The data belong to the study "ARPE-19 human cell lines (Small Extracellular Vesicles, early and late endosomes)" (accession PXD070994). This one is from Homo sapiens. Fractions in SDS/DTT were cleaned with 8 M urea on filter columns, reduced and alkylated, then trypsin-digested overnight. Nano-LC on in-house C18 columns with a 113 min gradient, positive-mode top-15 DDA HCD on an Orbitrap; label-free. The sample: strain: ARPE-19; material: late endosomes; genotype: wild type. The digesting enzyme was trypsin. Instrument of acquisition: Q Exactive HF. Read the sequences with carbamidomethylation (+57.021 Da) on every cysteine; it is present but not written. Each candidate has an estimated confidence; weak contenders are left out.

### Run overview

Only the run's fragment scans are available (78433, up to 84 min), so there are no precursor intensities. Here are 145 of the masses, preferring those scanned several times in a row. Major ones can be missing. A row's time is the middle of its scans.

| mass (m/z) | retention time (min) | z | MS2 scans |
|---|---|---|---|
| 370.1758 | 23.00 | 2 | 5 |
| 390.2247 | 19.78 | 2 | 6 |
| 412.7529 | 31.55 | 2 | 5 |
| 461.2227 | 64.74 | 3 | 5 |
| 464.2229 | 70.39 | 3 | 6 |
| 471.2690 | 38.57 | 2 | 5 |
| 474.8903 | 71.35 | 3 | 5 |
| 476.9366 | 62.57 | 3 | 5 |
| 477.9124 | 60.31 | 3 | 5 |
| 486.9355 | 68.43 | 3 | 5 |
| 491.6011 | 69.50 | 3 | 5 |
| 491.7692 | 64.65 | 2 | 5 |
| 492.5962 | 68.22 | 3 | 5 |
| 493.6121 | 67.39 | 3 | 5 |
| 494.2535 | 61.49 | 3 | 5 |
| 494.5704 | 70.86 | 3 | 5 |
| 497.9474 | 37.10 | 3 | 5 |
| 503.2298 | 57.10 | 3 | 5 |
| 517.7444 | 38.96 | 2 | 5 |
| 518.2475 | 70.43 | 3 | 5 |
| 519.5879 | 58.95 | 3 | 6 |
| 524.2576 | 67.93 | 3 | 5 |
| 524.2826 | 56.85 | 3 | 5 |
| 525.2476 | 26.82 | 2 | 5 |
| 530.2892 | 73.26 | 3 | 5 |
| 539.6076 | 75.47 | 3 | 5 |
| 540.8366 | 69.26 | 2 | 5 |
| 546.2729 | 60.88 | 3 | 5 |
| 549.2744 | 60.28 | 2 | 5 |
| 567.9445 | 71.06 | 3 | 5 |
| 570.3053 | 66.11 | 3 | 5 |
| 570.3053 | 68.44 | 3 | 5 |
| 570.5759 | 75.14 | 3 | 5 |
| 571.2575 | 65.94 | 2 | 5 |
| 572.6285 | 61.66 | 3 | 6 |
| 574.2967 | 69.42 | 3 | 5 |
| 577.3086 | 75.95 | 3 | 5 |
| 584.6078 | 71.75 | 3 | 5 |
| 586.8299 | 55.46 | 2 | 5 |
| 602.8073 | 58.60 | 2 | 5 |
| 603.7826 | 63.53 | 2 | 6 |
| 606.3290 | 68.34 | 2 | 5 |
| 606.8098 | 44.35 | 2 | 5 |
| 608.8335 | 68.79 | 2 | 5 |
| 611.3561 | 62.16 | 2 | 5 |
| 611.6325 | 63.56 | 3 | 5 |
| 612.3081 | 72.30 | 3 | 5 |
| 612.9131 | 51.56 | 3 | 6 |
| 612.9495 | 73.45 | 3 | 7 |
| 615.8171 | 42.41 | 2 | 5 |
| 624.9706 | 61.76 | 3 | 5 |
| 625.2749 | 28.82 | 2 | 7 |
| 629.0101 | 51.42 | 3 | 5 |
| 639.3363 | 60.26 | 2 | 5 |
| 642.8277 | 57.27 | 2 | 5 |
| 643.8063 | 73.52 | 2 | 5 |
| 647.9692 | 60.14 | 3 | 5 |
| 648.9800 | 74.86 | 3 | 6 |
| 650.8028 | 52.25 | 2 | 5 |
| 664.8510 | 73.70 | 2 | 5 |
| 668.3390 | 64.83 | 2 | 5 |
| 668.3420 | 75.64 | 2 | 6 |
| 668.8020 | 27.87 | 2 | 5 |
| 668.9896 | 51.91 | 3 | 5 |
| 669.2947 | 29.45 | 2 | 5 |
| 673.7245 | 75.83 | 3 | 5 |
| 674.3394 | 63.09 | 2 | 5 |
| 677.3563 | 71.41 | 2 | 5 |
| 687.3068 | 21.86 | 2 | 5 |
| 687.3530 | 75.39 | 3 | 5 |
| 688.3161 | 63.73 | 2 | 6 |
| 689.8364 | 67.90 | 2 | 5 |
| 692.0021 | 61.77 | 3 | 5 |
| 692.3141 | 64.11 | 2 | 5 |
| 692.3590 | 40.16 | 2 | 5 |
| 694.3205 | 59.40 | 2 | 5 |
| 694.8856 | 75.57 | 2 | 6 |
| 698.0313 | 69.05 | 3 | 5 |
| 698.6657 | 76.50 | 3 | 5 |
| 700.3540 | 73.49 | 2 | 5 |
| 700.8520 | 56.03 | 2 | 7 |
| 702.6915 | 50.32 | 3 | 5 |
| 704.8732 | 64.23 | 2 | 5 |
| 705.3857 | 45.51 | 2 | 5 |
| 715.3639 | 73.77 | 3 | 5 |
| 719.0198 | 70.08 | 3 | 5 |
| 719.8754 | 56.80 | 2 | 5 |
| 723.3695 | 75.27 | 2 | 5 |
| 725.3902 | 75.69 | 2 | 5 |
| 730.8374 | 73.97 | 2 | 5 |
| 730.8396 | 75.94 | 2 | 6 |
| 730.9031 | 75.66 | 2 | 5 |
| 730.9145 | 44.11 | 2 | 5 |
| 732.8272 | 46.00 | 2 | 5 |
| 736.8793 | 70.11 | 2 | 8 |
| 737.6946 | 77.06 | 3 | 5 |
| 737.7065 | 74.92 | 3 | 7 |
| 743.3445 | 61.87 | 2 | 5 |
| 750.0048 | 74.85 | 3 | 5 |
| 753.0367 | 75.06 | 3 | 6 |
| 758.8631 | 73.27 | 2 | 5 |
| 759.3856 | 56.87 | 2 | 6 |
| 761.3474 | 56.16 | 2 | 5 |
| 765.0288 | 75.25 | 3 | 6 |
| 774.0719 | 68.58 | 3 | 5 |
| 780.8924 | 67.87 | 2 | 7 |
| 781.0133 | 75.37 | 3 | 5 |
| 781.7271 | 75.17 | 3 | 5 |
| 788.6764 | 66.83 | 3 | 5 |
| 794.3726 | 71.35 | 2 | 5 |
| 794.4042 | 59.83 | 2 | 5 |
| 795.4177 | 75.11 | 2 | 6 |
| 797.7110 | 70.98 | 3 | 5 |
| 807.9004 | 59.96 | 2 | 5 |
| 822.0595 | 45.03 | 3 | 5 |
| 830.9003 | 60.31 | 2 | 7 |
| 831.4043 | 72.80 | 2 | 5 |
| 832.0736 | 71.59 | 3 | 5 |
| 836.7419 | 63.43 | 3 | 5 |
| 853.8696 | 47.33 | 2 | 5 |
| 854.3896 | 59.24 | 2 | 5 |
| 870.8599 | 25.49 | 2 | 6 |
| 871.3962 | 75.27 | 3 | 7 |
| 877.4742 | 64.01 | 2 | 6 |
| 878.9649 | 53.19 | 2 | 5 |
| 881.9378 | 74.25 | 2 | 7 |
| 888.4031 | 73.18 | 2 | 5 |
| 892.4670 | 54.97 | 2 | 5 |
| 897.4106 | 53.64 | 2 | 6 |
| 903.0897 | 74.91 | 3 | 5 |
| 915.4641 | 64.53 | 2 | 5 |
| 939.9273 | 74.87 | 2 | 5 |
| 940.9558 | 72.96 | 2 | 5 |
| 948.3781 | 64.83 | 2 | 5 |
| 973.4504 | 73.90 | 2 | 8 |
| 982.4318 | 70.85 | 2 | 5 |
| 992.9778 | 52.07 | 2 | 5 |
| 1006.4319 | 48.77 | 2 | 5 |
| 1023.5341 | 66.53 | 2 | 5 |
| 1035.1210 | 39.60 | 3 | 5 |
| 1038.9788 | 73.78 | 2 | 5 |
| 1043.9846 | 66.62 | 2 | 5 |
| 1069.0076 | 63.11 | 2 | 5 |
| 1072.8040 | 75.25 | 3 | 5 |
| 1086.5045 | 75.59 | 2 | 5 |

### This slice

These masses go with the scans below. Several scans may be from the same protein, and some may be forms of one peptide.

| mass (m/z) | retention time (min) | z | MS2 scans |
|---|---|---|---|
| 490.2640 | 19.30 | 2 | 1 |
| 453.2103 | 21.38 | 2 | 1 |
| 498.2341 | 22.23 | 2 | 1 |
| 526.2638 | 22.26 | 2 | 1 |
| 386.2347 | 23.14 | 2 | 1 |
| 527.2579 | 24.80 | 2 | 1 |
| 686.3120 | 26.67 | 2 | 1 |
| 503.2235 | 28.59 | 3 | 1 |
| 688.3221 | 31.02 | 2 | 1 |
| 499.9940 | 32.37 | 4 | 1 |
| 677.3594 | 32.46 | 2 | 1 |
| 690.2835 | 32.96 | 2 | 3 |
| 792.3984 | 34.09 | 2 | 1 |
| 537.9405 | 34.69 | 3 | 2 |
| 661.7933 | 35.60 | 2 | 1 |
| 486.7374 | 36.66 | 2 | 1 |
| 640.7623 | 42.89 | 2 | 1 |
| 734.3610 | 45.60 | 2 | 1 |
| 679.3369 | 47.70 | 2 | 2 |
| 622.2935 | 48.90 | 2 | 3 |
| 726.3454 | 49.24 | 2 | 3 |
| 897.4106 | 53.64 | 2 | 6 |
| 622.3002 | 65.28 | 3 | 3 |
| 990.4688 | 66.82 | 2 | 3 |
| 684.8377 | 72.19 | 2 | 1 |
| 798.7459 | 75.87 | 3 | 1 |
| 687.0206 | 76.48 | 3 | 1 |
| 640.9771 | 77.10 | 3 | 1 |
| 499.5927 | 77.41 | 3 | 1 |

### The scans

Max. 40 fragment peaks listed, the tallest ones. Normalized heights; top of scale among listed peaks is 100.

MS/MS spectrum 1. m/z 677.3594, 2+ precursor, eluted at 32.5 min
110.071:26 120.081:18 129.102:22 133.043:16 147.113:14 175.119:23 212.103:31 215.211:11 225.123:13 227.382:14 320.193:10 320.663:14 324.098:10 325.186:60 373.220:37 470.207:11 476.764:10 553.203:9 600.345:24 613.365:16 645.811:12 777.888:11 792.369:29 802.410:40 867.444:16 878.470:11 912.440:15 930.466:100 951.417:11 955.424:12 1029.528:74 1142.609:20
Assignment: NPLVQSDNIPTR
Match confidence: 0.99
From: Phospholipid phosphatase 4 (PLPP4, Q5VZY2)
Matched peaks: 175.119 -> y1; 212.103 -> b2; 325.186 -> b3; 373.220 -> y3; 600.345 -> y5; 802.410 -> y7; 912.440 -> y8-18; 930.466 -> y8; 1029.528 -> y9; 1142.609 -> y10

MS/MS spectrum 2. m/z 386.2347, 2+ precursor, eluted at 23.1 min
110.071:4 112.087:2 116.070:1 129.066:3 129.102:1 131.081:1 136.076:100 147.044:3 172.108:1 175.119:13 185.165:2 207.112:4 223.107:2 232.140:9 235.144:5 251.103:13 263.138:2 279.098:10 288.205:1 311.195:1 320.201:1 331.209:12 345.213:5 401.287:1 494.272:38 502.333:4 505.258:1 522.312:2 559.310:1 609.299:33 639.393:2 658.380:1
Assignment: IVDVPTK
Match confidence: 0.90
From: 2-phosphoxylose phosphatase 1 (PXYLP1, Q8TE99)
Matched peaks: 129.102 -> y1-18; 185.165 -> a2; 345.213 -> y3; 559.310 -> y5; 658.380 -> y6

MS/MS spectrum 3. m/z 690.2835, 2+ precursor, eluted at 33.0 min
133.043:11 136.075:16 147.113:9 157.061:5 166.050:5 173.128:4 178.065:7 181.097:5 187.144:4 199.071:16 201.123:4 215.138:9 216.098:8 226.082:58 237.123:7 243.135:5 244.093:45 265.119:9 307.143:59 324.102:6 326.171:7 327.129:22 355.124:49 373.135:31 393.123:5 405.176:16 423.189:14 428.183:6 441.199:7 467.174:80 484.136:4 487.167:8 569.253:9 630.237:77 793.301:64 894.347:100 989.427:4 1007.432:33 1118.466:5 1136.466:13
Assignment: ENELTYYCCK
Match confidence: 0.99
From: CD59 glycoprotein (CD59, P13987)
Matched peaks: 133.043 -> imm(C(cam)); 136.075 -> imm(Y); 147.113 -> y1; 187.144 -> int(LT-28); 215.138 -> int(LT); 216.098 -> a2; 226.082 -> b2-18; 237.123 -> int(TY-28); 243.135 -> int(EL); 244.093 -> b2; 265.119 -> int(TY); 307.143 -> y2; 324.102 -> int(YC); 355.124 -> b3-18; 373.135 -> b3; 428.183 -> int(TYY); 467.174 -> y3; 487.167 -> int(YYC); 569.253 -> b5-18; 630.237 -> y4; 793.301 -> y5; 894.347 -> y6; 989.427 -> y7-18; 1007.432 -> y7; 1118.466 -> y8-18; 1136.466 -> y8

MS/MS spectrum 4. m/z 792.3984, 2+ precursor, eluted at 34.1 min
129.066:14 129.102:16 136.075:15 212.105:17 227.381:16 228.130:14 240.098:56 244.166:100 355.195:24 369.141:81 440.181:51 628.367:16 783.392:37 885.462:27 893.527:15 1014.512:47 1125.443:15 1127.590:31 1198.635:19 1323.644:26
Assignment: QQEALEEQAALEPK
Match confidence: 0.90
From: CDK5 regulatory subunit-associated protein 3 (CDK5RAP3, Q96JB5)
Matched peaks: 129.102 -> y1-18; 240.098 -> b2-17; 244.166 -> y2; 355.195 -> y3-18; 369.141 -> b3-17; 440.181 -> b4-17; 628.367 -> y6; 783.392 -> p-18^2; 885.462 -> y8; 1014.512 -> y9; 1127.590 -> y10; 1198.635 -> y11

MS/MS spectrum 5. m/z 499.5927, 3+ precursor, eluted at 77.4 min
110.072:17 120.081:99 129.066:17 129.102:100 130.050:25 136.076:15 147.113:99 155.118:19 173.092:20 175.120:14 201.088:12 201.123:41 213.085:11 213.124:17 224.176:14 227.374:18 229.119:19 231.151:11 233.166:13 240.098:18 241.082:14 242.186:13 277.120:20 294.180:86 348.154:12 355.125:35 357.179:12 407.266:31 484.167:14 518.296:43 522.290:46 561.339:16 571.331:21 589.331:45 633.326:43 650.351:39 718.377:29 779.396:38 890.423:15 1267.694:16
Assignment: KLFEAEEQDLFK
Match confidence: 0.99
From: EH domain-containing protein 1 (EHD1, Q9H4M9)
Matched peaks: 120.081 -> imm(F); 129.102 -> y1-18; 147.113 -> y1; 173.092 -> int(EA-28); 201.088 -> int(EA); 201.123 -> int(DL-28); 224.176 -> b2-18; 229.119 -> int(DL); 242.186 -> b2; 277.120 -> int(FE); 294.180 -> y2; 348.154 -> int(FEA); 357.179 -> int(QDL); 407.266 -> y3; 518.296 -> b4; 522.290 -> y4; 561.339 -> a5; 571.331 -> b5-18; 589.331 -> b5; 633.326 -> y5-17; 650.351 -> y5; 718.377 -> b6; 779.396 -> y6; 890.423 -> y7-18

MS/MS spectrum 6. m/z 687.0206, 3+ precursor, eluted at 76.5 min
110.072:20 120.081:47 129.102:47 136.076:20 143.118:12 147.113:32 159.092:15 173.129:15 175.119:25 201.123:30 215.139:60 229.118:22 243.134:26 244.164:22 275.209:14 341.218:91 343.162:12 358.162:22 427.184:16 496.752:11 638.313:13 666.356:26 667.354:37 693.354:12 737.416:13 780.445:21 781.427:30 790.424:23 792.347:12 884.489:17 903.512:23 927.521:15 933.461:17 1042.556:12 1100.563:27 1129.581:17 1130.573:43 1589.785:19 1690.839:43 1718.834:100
Assignment: RRPQGEGPNPVAGSWEPPK
Match confidence: 0.90
From: Tumor necrosis factor receptor superfamily member 3 (LTBR, P36941)
Matched peaks: 129.102 -> y1-18; 147.113 -> y1; 159.092 -> imm(W); 244.164 -> y2; 341.218 -> y3; 496.752 -> b9^2; 693.354 -> b14-18^2; 1589.785 -> b15; 1690.839 -> a16; 1718.834 -> b16

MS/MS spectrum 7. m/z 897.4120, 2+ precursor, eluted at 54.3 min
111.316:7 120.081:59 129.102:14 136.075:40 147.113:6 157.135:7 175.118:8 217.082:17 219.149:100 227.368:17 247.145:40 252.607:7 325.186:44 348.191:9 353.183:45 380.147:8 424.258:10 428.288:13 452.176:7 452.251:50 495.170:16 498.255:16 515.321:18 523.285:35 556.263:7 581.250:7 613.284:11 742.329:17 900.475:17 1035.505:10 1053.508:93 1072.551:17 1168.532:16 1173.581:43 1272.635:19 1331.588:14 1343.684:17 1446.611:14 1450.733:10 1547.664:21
Assignment: FVTDYDPTIEDSYTK
Match confidence: 0.99
From: Ras-related protein R-Ras2 (RRAS2, P62070)
Matched peaks: 120.081 -> imm(F); 129.102 -> y1-18; 136.075 -> imm(Y); 147.113 -> y1; 217.082 -> int(TD); 219.149 -> a2; 247.145 -> b2; 348.191 -> b3; 380.147 -> int(TDY); 495.170 -> int(TDYD); 498.255 -> y4; 556.263 -> int(PTIED); 613.284 -> y5; 742.329 -> y6; 1035.505 -> y9-18; 1053.508 -> y9; 1168.532 -> y10; 1331.588 -> y11; 1446.611 -> y12; 1547.664 -> y13

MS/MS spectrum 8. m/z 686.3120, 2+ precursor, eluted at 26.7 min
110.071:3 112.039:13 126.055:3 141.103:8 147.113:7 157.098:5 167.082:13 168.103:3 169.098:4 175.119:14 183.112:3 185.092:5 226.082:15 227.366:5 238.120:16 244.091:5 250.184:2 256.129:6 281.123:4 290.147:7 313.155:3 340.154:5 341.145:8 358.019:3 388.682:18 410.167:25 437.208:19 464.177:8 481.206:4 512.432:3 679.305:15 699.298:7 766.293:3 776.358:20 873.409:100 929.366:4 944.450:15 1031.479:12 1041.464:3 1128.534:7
Assignment: (ac)-SNPSAPPPYEDR
Match confidence: 0.99
From: Protein lifeguard 3 (TMBIM1, Q969X1)
Matched peaks: 141.103 -> int(AP-28); 157.098 -> int(PS-28); 167.082 -> int(PS-18); 169.098 -> int(AP); 175.119 -> y1; 185.092 -> int(PS); 226.082 -> b2-18; 238.120 -> int(PSA-18); 244.091 -> b2; 256.129 -> int(PSA); 290.147 -> y2; 341.145 -> b3; 388.682 -> y6^2; 410.167 -> b4-18; 437.208 -> y7^2; 481.206 -> b5-18; 679.305 -> y5; 699.298 -> int(PPPYED); 776.358 -> y6; 873.409 -> y7; 944.450 -> y8; 1031.479 -> y9; 1128.534 -> y10

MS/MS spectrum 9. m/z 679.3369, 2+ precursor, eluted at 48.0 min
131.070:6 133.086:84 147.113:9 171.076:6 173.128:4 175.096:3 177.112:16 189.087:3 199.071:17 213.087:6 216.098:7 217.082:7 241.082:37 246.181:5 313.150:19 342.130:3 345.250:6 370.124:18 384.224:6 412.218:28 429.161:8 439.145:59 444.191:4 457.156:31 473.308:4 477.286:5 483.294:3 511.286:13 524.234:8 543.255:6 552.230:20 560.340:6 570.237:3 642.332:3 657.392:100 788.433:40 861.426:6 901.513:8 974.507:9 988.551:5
Assignment: (pyro)-QEESLMPSQVVK
Match confidence: 0.99
From: EH domain-containing protein 1 (EHD1, Q9H4M9)
Matched peaks: 147.113 -> y1; 189.087 -> int(ES-28); 199.071 -> int(ES-18); 213.087 -> a2; 216.098 -> int(SQ); 217.082 -> int(ES); 241.082 -> b2; 246.181 -> y2; 313.150 -> int(PSQ); 342.130 -> a3; 345.250 -> y3; 370.124 -> b3; 412.218 -> int(PSQV); 429.161 -> a4; 439.145 -> b4-18; 444.191 -> int(MPSQ); 457.156 -> b4; 473.308 -> y4; 511.286 -> int(PSQVV); 552.230 -> b5-18; 560.340 -> y5; 570.237 -> b5; 657.392 -> y6; 788.433 -> y7; 901.513 -> y8; 988.551 -> y9

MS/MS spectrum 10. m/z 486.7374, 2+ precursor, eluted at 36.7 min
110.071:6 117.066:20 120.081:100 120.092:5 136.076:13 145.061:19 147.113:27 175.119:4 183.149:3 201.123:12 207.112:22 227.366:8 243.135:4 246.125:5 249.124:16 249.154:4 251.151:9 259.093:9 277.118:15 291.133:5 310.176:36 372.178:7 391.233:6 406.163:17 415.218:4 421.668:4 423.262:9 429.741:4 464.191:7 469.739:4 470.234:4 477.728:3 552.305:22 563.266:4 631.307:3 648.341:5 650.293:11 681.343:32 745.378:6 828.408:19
Assignment: GSFEEIYK
Match confidence: 0.99
From: Ras-related protein R-Ras2 (RRAS2, P62070)
Matched peaks: 117.066 -> a2; 120.081 -> imm(F); 136.076 -> imm(Y); 145.061 -> b2; 147.113 -> y1; 243.135 -> int(EI); 249.124 -> int(FE-28); 259.093 -> int(EE); 277.118 -> int(FE); 310.176 -> y2; 372.178 -> int(EEI); 406.163 -> int(FEE); 423.262 -> y3; 477.728 -> p-18^2; 552.305 -> y4; 681.343 -> y5; 828.408 -> y6

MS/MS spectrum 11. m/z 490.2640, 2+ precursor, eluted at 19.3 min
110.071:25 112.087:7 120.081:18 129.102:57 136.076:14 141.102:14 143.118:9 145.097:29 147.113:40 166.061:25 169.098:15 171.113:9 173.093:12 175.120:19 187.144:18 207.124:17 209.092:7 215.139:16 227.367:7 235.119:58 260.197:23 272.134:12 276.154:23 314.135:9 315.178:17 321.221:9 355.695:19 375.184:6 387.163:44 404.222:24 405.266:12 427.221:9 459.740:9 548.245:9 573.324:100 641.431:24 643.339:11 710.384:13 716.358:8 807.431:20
Assignment: ATPHPSELK
Match confidence: 0.99
From: Protein scribble homolog (SCRIB, Q14160)
Matched peaks: 110.071 -> imm(H); 129.102 -> y1-18; 145.097 -> a2; 147.113 -> y1; 173.093 -> b2; 260.197 -> y2; 314.135 -> int(PSE); 355.695 -> y6^2; 404.222 -> y7^2; 427.221 -> int(PSEL); 548.245 -> int(PHPSE); 573.324 -> y5; 710.384 -> y6; 807.431 -> y7

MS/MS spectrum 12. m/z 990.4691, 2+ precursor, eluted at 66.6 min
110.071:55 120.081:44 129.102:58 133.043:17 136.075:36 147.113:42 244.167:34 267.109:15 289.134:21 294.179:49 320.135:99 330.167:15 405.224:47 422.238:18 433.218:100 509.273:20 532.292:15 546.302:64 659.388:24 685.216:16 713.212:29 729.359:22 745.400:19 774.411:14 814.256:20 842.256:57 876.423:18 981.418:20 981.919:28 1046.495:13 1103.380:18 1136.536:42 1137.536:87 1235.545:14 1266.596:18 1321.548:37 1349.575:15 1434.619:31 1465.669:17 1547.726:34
Assignment: (pyro)-QAHILLDCGEDNVCKPK
Match confidence: 0.99
From: Integrin alpha-V (ITGAV, P06756)
Matched peaks: 110.071 -> imm(H); 129.102 -> y1-18; 133.043 -> imm(C(cam)); 147.113 -> y1; 244.167 -> y2; 289.134 -> int(CK); 320.135 -> b3; 405.224 -> a4; 433.218 -> b4; 532.292 -> y4; 546.302 -> b5; 659.388 -> b6; 745.400 -> y6; 774.411 -> b7; 1046.495 -> y9; 1235.545 -> b11; 1321.548 -> y11; 1349.575 -> b12; 1434.619 -> y12; 1547.726 -> y13

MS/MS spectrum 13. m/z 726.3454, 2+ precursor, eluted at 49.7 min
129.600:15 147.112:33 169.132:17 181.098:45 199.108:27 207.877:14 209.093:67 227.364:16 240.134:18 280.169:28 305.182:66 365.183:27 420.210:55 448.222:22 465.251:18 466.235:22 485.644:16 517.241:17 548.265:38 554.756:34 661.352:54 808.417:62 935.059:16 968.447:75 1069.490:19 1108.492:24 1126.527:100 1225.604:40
Assignment: EPVGTCFLQDGTK
Match confidence: 0.99
From: Integrin alpha-V (ITGAV, P06756)
Matched peaks: 147.112 -> y1; 199.108 -> a2; 209.093 -> b2-18; 305.182 -> y3; 365.183 -> b4-18; 420.210 -> y4; 466.235 -> b5-18; 548.265 -> y5; 554.756 -> y10-18^2; 661.352 -> y6; 808.417 -> y7; 968.447 -> y8; 1069.490 -> y9; 1108.492 -> y10-18; 1126.527 -> y10; 1225.604 -> y11

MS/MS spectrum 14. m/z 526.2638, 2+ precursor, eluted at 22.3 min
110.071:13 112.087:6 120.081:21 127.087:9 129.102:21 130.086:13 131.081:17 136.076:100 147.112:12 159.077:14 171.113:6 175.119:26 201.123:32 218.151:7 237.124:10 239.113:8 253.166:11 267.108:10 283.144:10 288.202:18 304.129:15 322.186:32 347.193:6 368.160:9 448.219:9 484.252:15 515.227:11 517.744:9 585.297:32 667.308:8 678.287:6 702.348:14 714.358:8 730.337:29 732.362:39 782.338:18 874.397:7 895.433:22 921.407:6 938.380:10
Assignment: LRDESEFR
Match confidence: 0.98
From: Integrin alpha-V (ITGAV, P06756)
Matched peaks: 112.087 -> imm(R-17); 120.081 -> imm(F); 175.119 -> y1; 253.166 -> b2-17; 322.186 -> y2; 517.744 -> p-17^2; 667.308 -> y5; 730.337 -> b6; 782.338 -> y6; 921.407 -> y7-17

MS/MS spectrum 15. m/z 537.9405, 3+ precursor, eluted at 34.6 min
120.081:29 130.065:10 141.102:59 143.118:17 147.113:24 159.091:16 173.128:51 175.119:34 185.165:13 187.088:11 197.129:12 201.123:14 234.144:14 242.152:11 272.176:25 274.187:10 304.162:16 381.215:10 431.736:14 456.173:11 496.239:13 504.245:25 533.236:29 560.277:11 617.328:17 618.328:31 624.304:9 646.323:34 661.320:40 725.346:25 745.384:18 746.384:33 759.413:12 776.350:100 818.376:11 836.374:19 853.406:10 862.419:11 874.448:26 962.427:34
Assignment: KM(ox)QELLQTQDFSK
Match confidence: 0.99
From: EH domain-containing protein 1 (EHD1, Q9H4M9)
Matched peaks: 120.081 -> imm(F); 147.113 -> y1; 234.144 -> y2; 381.215 -> y3; 496.239 -> y4; 533.236 -> b4; 618.328 -> a5; 624.304 -> y5; 646.323 -> b5; 725.346 -> y6; 759.413 -> b6; 836.374 -> y7-17; 853.406 -> y7

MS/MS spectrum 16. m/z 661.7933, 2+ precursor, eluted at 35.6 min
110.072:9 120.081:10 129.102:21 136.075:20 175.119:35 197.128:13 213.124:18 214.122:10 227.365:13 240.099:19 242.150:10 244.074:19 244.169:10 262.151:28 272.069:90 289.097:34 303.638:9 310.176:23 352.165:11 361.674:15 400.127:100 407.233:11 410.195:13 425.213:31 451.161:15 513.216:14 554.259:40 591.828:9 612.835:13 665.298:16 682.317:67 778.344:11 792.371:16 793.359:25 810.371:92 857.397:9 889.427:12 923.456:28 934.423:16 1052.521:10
Assignment: CQQ(-nh3)LQQEYSR
Match confidence: 0.65
Also possible: CQ(-nh3)QLQQEYSR 0.05
Localization is not certain.
From: CDK5 regulatory subunit-associated protein 3 (CDK5RAP3, Q96JB5), if the peptide is right
Matched peaks (top candidate): 136.075 -> imm(Y); 175.119 -> y1; 240.099 -> int(QQ(-nh3)); 242.150 -> int(LQ); 262.151 -> y2; 272.069 -> b2-17; 289.097 -> b2; 400.127 -> b3; 425.213 -> y3; 513.216 -> b4; 554.259 -> y4; 665.298 -> y5-17; 682.317 -> y5; 792.371 -> y6-18; 793.359 -> y6-17; 810.371 -> y6; 923.456 -> y7

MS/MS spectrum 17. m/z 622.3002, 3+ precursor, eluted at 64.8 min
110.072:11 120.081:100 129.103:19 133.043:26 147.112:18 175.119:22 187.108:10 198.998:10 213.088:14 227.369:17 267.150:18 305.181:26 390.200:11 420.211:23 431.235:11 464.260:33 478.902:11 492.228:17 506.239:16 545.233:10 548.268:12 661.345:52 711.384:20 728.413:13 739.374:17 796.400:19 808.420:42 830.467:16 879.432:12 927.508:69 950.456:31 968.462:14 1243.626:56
Against scan 13, the neutral mass is about 413.20 Da heavier. Shared peaks include that scan's y1, y3, y4, y5, y6, y7 and y8.
Assignment: QEREPVGTCFLQDGTK
Match confidence: 0.99
From: Integrin alpha-V (ITGAV, P06756)
Matched peaks: 120.081 -> imm(F); 129.103 -> y1-18; 133.043 -> imm(C(cam)); 147.112 -> y1; 305.181 -> y3; 420.211 -> y4; 548.268 -> y5; 661.345 -> y6; 739.374 -> b6; 796.400 -> b7; 808.420 -> y7; 879.432 -> b8-18; 950.456 -> y8-18; 968.462 -> y8

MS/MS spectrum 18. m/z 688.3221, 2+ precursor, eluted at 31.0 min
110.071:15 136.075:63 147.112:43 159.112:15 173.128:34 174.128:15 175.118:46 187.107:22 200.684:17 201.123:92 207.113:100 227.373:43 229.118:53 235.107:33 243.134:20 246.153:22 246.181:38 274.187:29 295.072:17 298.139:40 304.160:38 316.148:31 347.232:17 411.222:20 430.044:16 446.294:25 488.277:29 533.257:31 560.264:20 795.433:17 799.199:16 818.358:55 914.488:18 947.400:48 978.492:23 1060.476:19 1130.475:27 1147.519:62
Assignment: VESLEQEAAN(deam)ER
Match confidence: 0.98
From: Amyloid-beta precursor protein (APP, P05067)
Matched peaks: 175.118 -> y1; 201.123 -> a2; 229.118 -> b2; 243.134 -> int(LE); 298.139 -> b3-18; 304.160 -> y2; 316.148 -> b3; 411.222 -> b4-18; 818.358 -> y7; 947.400 -> y8; 1060.476 -> y9; 1147.519 -> y10

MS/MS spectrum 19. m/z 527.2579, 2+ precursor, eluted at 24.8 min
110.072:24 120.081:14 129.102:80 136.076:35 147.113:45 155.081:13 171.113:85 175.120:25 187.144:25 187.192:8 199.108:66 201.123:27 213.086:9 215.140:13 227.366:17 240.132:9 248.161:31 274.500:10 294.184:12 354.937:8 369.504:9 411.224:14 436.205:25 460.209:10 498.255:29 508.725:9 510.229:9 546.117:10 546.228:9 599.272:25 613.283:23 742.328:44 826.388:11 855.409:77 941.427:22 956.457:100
Compared with scan 7, the neutral mass is about 740.31 Da lighter. Recurring here: scan 7's y1, y4, y5 and y6.
Assignment: PTIEDSYTK
Match confidence: 0.99
From: Ras-related protein R-Ras2 (RRAS2, P62070) (or a close relative)
Matched peaks: 129.102 -> y1-18; 136.076 -> imm(Y); 147.113 -> y1; 171.113 -> a2; 187.144 -> int(TI-28); 199.108 -> b2; 215.140 -> int(TI); 248.161 -> y2; 294.184 -> b3-18; 411.224 -> y3; 498.255 -> y4; 613.283 -> y5; 742.328 -> y6; 855.409 -> y7; 956.457 -> y8

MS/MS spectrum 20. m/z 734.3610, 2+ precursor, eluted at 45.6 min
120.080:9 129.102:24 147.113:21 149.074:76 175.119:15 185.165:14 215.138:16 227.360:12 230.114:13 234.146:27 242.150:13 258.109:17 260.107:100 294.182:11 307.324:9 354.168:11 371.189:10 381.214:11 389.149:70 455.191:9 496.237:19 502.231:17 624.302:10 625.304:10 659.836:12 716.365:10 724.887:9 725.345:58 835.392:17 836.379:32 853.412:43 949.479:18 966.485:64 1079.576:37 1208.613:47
Relative to scan 15, this peptide measures about 144.09 Da lighter. The peaks in common include that scan's y1, y2, y3, y4, y5, y6 and y7. Shifted by that mass: scan 15's b4 to 389.149 (b3 here), b5 to 502.231 (b4 here).
Assignment: MQELLQTQDFSK
Match confidence: 0.99
From: EH domain-containing protein 1 (EHD1, Q9H4M9)
Matched peaks: 120.080 -> imm(F); 129.102 -> y1-18; 147.113 -> y1; 230.114 -> int(QT); 234.146 -> y2; 242.150 -> int(LQ); 258.109 -> int(QE); 260.107 -> b2; 354.168 -> y6-18^2; 381.214 -> y3; 389.149 -> b3; 496.237 -> y4; 502.231 -> b4; 624.302 -> y5; 659.836 -> y11-18^2; 725.345 -> y6; 835.392 -> y7-18; 836.379 -> y7-17; 853.412 -> y7; 949.479 -> y8-17; 966.485 -> y8; 1079.576 -> y9; 1208.613 -> y10

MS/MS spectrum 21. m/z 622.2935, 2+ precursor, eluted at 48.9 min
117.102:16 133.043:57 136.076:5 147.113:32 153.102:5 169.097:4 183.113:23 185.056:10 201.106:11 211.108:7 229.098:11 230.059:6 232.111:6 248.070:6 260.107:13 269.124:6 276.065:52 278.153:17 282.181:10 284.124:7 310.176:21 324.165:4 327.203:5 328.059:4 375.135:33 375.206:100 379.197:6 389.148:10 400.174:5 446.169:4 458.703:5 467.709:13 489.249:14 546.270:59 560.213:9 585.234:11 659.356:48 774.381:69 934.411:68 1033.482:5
Assignment: (pyro)-QVVCDLGNPMK
Match confidence: 0.99
From: Integrin alpha-V (ITGAV, P06756)
Matched peaks: 133.043 -> imm(C(cam)); 147.113 -> y1; 183.113 -> a2; 211.108 -> b2; 232.111 -> int(VC-28); 248.070 -> int(CD-28); 260.107 -> int(VC); 269.124 -> int(GNP); 276.065 -> int(CD); 278.153 -> y2; 282.181 -> a3; 310.176 -> b3; 375.135 -> int(VCD); 375.206 -> y3; 389.148 -> int(CDL); 446.169 -> int(CDLG); 458.703 -> y8-18^2; 467.709 -> y8^2; 489.249 -> y4; 546.270 -> y5; 585.234 -> b5; 659.356 -> y6; 774.381 -> y7; 934.411 -> y8; 1033.482 -> y9

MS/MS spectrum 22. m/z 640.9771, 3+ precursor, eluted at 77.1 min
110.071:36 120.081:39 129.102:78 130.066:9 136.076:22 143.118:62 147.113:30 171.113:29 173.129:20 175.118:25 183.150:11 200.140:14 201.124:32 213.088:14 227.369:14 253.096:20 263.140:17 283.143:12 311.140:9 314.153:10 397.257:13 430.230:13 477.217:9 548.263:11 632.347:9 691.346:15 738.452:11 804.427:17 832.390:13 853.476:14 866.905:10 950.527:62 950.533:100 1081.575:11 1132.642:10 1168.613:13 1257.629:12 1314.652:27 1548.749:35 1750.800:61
Assignment: AVSDSFGPGEWDDRKVR
Match confidence: 0.90
From: Protein lifeguard 3 (TMBIM1, Q969X1)
Matched peaks: 120.081 -> imm(F); 143.118 -> a2; 171.113 -> b2; 175.118 -> y1; 832.390 -> y14^2; 866.905 -> y15-18^2; 1257.629 -> y10; 1314.652 -> y11; 1548.749 -> y13; 1750.800 -> y15

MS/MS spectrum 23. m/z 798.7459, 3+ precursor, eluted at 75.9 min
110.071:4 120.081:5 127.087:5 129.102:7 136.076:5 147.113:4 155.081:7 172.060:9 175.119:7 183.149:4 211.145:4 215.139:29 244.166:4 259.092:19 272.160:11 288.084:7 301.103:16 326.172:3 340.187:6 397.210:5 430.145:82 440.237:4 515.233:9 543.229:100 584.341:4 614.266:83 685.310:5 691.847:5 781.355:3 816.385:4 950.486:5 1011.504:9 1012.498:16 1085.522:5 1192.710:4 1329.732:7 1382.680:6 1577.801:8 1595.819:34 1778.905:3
Assignment: KEERPTADSAPSLPLEGITEGPV selected as M+1
Match confidence: 0.60
From: Phospholipid phosphatase 4 (PLPP4, Q5VZY2), if the peptide is right
Matched peaks: 215.139 -> y2; 272.160 -> y3; 691.847 -> b13^2; 1085.522 -> b10; 1382.680 -> b13

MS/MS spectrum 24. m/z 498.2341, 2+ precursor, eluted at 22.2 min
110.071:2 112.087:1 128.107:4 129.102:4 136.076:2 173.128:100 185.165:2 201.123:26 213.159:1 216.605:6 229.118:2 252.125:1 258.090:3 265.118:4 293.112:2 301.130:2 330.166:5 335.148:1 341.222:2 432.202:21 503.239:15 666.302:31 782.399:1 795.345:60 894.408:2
Assignment: TVEYAPCR
Match confidence: 0.99
From: Integrin alpha-V (ITGAV, P06756)
Matched peaks: 112.087 -> imm(R-17); 136.076 -> imm(Y); 173.128 -> a2; 201.123 -> b2; 229.118 -> int(VE); 252.125 -> y4^2; 258.090 -> int(PC); 265.118 -> int(EY-28); 293.112 -> int(EY); 330.166 -> b3; 335.148 -> y2; 432.202 -> y3; 503.239 -> y4; 666.302 -> y5; 795.345 -> y6; 894.408 -> y7

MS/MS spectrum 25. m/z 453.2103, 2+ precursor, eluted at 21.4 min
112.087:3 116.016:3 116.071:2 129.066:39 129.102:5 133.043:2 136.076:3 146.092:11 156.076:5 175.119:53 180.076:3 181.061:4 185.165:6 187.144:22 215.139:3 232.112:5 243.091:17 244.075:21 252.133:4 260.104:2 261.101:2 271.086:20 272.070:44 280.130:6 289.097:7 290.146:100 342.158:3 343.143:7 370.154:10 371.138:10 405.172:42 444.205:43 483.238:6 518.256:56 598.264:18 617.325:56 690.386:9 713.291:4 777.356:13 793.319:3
Assignment: QCVIDDR
Match confidence: 0.99
From: Ras-related protein R-Ras2 (RRAS2, P62070)
Matched peaks: 112.087 -> imm(R-17); 133.043 -> imm(C(cam)); 175.119 -> y1; 232.112 -> int(CV-28); 260.104 -> int(CV); 261.101 -> a2; 271.086 -> b2-18; 272.070 -> b2-17; 289.097 -> b2; 290.146 -> y2; 370.154 -> b3-18; 371.138 -> b3-17; 405.172 -> y3; 444.205 -> p-18^2; 483.238 -> b4-18; 518.256 -> y4; 598.264 -> b5-18; 617.325 -> y5; 713.291 -> b6-18; 777.356 -> y6

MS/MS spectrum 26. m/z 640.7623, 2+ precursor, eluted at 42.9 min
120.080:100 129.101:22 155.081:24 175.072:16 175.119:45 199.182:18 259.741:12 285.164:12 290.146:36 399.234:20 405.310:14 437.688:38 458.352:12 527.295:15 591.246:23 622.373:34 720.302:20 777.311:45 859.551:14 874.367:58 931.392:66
Assignment: DSFGPGEWDDR
Match confidence: 0.99
From: Protein lifeguard 3 (TMBIM1, Q969X1)
Matched peaks: 120.080 -> imm(F); 155.081 -> int(GP); 175.072 -> a2; 175.119 -> y1; 290.146 -> y2; 437.688 -> y7^2; 591.246 -> y4; 720.302 -> y5; 777.311 -> y6; 874.367 -> y7; 931.392 -> y8

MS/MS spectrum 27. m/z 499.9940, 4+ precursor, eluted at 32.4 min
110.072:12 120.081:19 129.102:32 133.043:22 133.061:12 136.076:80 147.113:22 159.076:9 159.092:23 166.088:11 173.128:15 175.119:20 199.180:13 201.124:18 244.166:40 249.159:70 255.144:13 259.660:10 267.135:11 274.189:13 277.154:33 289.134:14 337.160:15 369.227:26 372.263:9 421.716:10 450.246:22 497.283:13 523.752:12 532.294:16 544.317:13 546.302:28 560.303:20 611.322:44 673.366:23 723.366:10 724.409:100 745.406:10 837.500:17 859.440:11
Against scan 12, the neutral mass is about 17.02 Da heavier. Shared peaks include that scan's y1, y2, y4 and y6. Moved by the same mass: that scan's b3 to 337.160, b4 to 450.246.
Assignment: QAHILLDCGEDNVCKPK
Match confidence: 0.99
From: Integrin alpha-V (ITGAV, P06756)
Matched peaks: 110.072 -> imm(H); 129.102 -> y1-18; 133.043 -> imm(C(cam)); 147.113 -> y1; 244.166 -> y2; 337.160 -> b3; 372.263 -> y3; 421.716 -> y7-18^2; 450.246 -> b4; 523.752 -> y9^2; 532.294 -> y4; 546.302 -> b5-17; 745.406 -> y6
Probably co-isolated: YLLNQPPR (2+), giving 175.119 -> y1; 277.154 -> b2; 369.227 -> y3; 497.283 -> y4; 724.409 -> y6; 837.500 -> y7

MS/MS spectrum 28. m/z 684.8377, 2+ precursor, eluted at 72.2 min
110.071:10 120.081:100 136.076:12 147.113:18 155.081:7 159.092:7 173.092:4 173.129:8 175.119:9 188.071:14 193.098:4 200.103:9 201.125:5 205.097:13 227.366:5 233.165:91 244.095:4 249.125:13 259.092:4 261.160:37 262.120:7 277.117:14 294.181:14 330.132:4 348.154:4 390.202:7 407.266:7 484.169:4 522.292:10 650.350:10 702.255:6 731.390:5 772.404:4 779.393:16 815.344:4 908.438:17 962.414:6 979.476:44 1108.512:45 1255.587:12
Against scan 5, the neutral mass is about 128.10 Da lighter. The peaks in common include that scan's y1, y2, y3, y4, y5 and y6. Moved by the same mass: that scan's b4 to 390.202 (b3 here).
Assignment: LFEAEEQDLFK
Match confidence: 0.99
From: EH domain-containing protein 1 (EHD1, Q9H4M9)
Matched peaks: 120.081 -> imm(F); 147.113 -> y1; 233.165 -> a2; 244.095 -> int(QD); 249.125 -> int(FE-28); 259.092 -> int(EE); 261.160 -> b2; 277.117 -> int(FE); 294.181 -> y2; 330.132 -> int(EAE); 348.154 -> int(FEA); 390.202 -> b3; 407.266 -> y3; 522.292 -> y4; 650.350 -> y5; 779.393 -> y6; 908.438 -> y7; 962.414 -> b8; 979.476 -> y8; 1108.512 -> y9; 1255.587 -> y10

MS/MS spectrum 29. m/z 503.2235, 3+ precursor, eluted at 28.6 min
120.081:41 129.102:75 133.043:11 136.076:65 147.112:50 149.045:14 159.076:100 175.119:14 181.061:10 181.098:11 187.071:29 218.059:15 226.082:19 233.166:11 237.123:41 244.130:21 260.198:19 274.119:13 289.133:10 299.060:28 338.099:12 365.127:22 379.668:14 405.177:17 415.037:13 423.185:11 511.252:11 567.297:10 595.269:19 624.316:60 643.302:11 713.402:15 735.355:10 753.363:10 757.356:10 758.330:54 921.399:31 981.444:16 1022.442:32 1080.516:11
Compared with scan 3, this peptide measures about 128.10 Da heavier. Recurring here: that scan's y1. Moved by the same mass: that scan's y3 to 595.269 (y4 here), y4 to 758.330 (y5 here), y5 to 921.399 (y6 here), y6 to 1022.442 (y7 here).
Assignment: ENELTYYCCKK
Match confidence: 0.99
From: CD59 glycoprotein (CD59, P13987)
Matched peaks: 129.102 -> y1-18; 133.043 -> imm(C(cam)); 136.076 -> imm(Y); 147.112 -> y1; 226.082 -> b2-18; 379.668 -> y5^2; 595.269 -> y4; 758.330 -> y5; 921.399 -> y6; 1022.442 -> y7
Probably co-isolated: DADKVNNEGCFIK (3+), giving 187.071 -> b2; 260.198 -> y2; 567.297 -> y4; 624.316 -> y5; 643.302 -> b6; 753.363 -> y6; 981.444 -> y8; 1080.516 -> y9

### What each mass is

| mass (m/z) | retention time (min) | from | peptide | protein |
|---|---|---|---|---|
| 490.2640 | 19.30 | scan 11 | ATPHPSELK | SCRIB |
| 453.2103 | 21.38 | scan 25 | QCVIDDR | RRAS2 |
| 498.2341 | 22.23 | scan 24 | TVEYAPCR | ITGAV |
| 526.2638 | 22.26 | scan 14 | LRDESEFR | ITGAV |
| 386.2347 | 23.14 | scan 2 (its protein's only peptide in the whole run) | IVDVPTK | PXYLP1 (rests on one peptide) |
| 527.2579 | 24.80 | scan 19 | PTIEDSYTK | RRAS2 (or a close relative) |
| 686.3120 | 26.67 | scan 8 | (ac)-SNPSAPPPYEDR | TMBIM1 |
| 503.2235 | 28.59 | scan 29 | ENELTYYCCKK | CD59 |
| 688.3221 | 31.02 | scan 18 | VESLEQEAAN(deam)ER | APP |
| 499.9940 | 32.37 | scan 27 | QAHILLDCGEDNVCKPK | ITGAV |
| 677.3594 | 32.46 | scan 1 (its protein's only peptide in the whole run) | NPLVQSDNIPTR | PLPP4 (rests on one peptide) |
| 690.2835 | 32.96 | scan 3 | ENELTYYCCK | CD59 |
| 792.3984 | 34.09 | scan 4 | QQEALEEQAALEPK | CDK5RAP3 |
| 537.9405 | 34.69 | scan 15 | KM(ox)QELLQTQDFSK | EHD1 |
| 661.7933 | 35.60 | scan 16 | CQQ(-nh3)LQQEYSR (uncertain) | CDK5RAP3, if the peptide is right |
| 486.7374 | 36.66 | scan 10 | GSFEEIYK | RRAS2 |
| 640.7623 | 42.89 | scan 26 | DSFGPGEWDDR | TMBIM1 |
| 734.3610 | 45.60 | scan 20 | MQELLQTQDFSK | EHD1 |
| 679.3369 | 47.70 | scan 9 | (pyro)-QEESLMPSQVVK | EHD1 |
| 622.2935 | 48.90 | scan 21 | (pyro)-QVVCDLGNPMK | ITGAV |
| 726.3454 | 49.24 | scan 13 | EPVGTCFLQDGTK | ITGAV |
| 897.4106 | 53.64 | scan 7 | FVTDYDPTIEDSYTK | RRAS2 |
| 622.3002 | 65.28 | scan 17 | QEREPVGTCFLQDGTK | ITGAV |
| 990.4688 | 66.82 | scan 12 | (pyro)-QAHILLDCGEDNVCKPK | ITGAV |
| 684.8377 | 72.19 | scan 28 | LFEAEEQDLFK | EHD1 |
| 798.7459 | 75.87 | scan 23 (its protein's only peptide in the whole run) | KEERPTADSAPSLPLEGITEGPV selected as M+1 (uncertain) | PLPP4, if the peptide is right (rests on one peptide) |
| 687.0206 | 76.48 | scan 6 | RRPQGEGPNPVAGSWEPPK | LTBR |
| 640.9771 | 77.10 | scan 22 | AVSDSFGPGEWDDRKVR | TMBIM1 |
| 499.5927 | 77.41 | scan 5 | KLFEAEEQDLFK | EHD1 |

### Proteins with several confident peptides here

- Scans 3 and 29: 2 peptides of CD59 glycoprotein (CD59, P13987). These scans cover residues 81-91 of its 128 residues.
- Scans 5, 9, 15, 20 and 28: 5 peptides of EH domain-containing protein 1 (EHD1, Q9H4M9). These scans cover residues 269-280, 358-370 and 399-410 of its 534 residues.
- Scans 7, 10, 19 and 25: 4 peptides of Ras-related protein R-Ras2 (RRAS2, P62070). These scans cover residues 39-60 and 99-106 of its 204 residues. 1 of the peptides could also come from a close relative.
- Scans 8, 22 and 26: 3 peptides of Protein lifeguard 3 (TMBIM1, Q969X1). These scans cover residues 2-13 and 79-95 of its 311 residues.
- Scans 12, 13, 14, 17, 21, 24 and 27: 6 peptides of Integrin alpha-V (ITGAV, P06756). These scans cover residues 150-173, 572-579, 619-635 and 708-718 of its 1048 residues.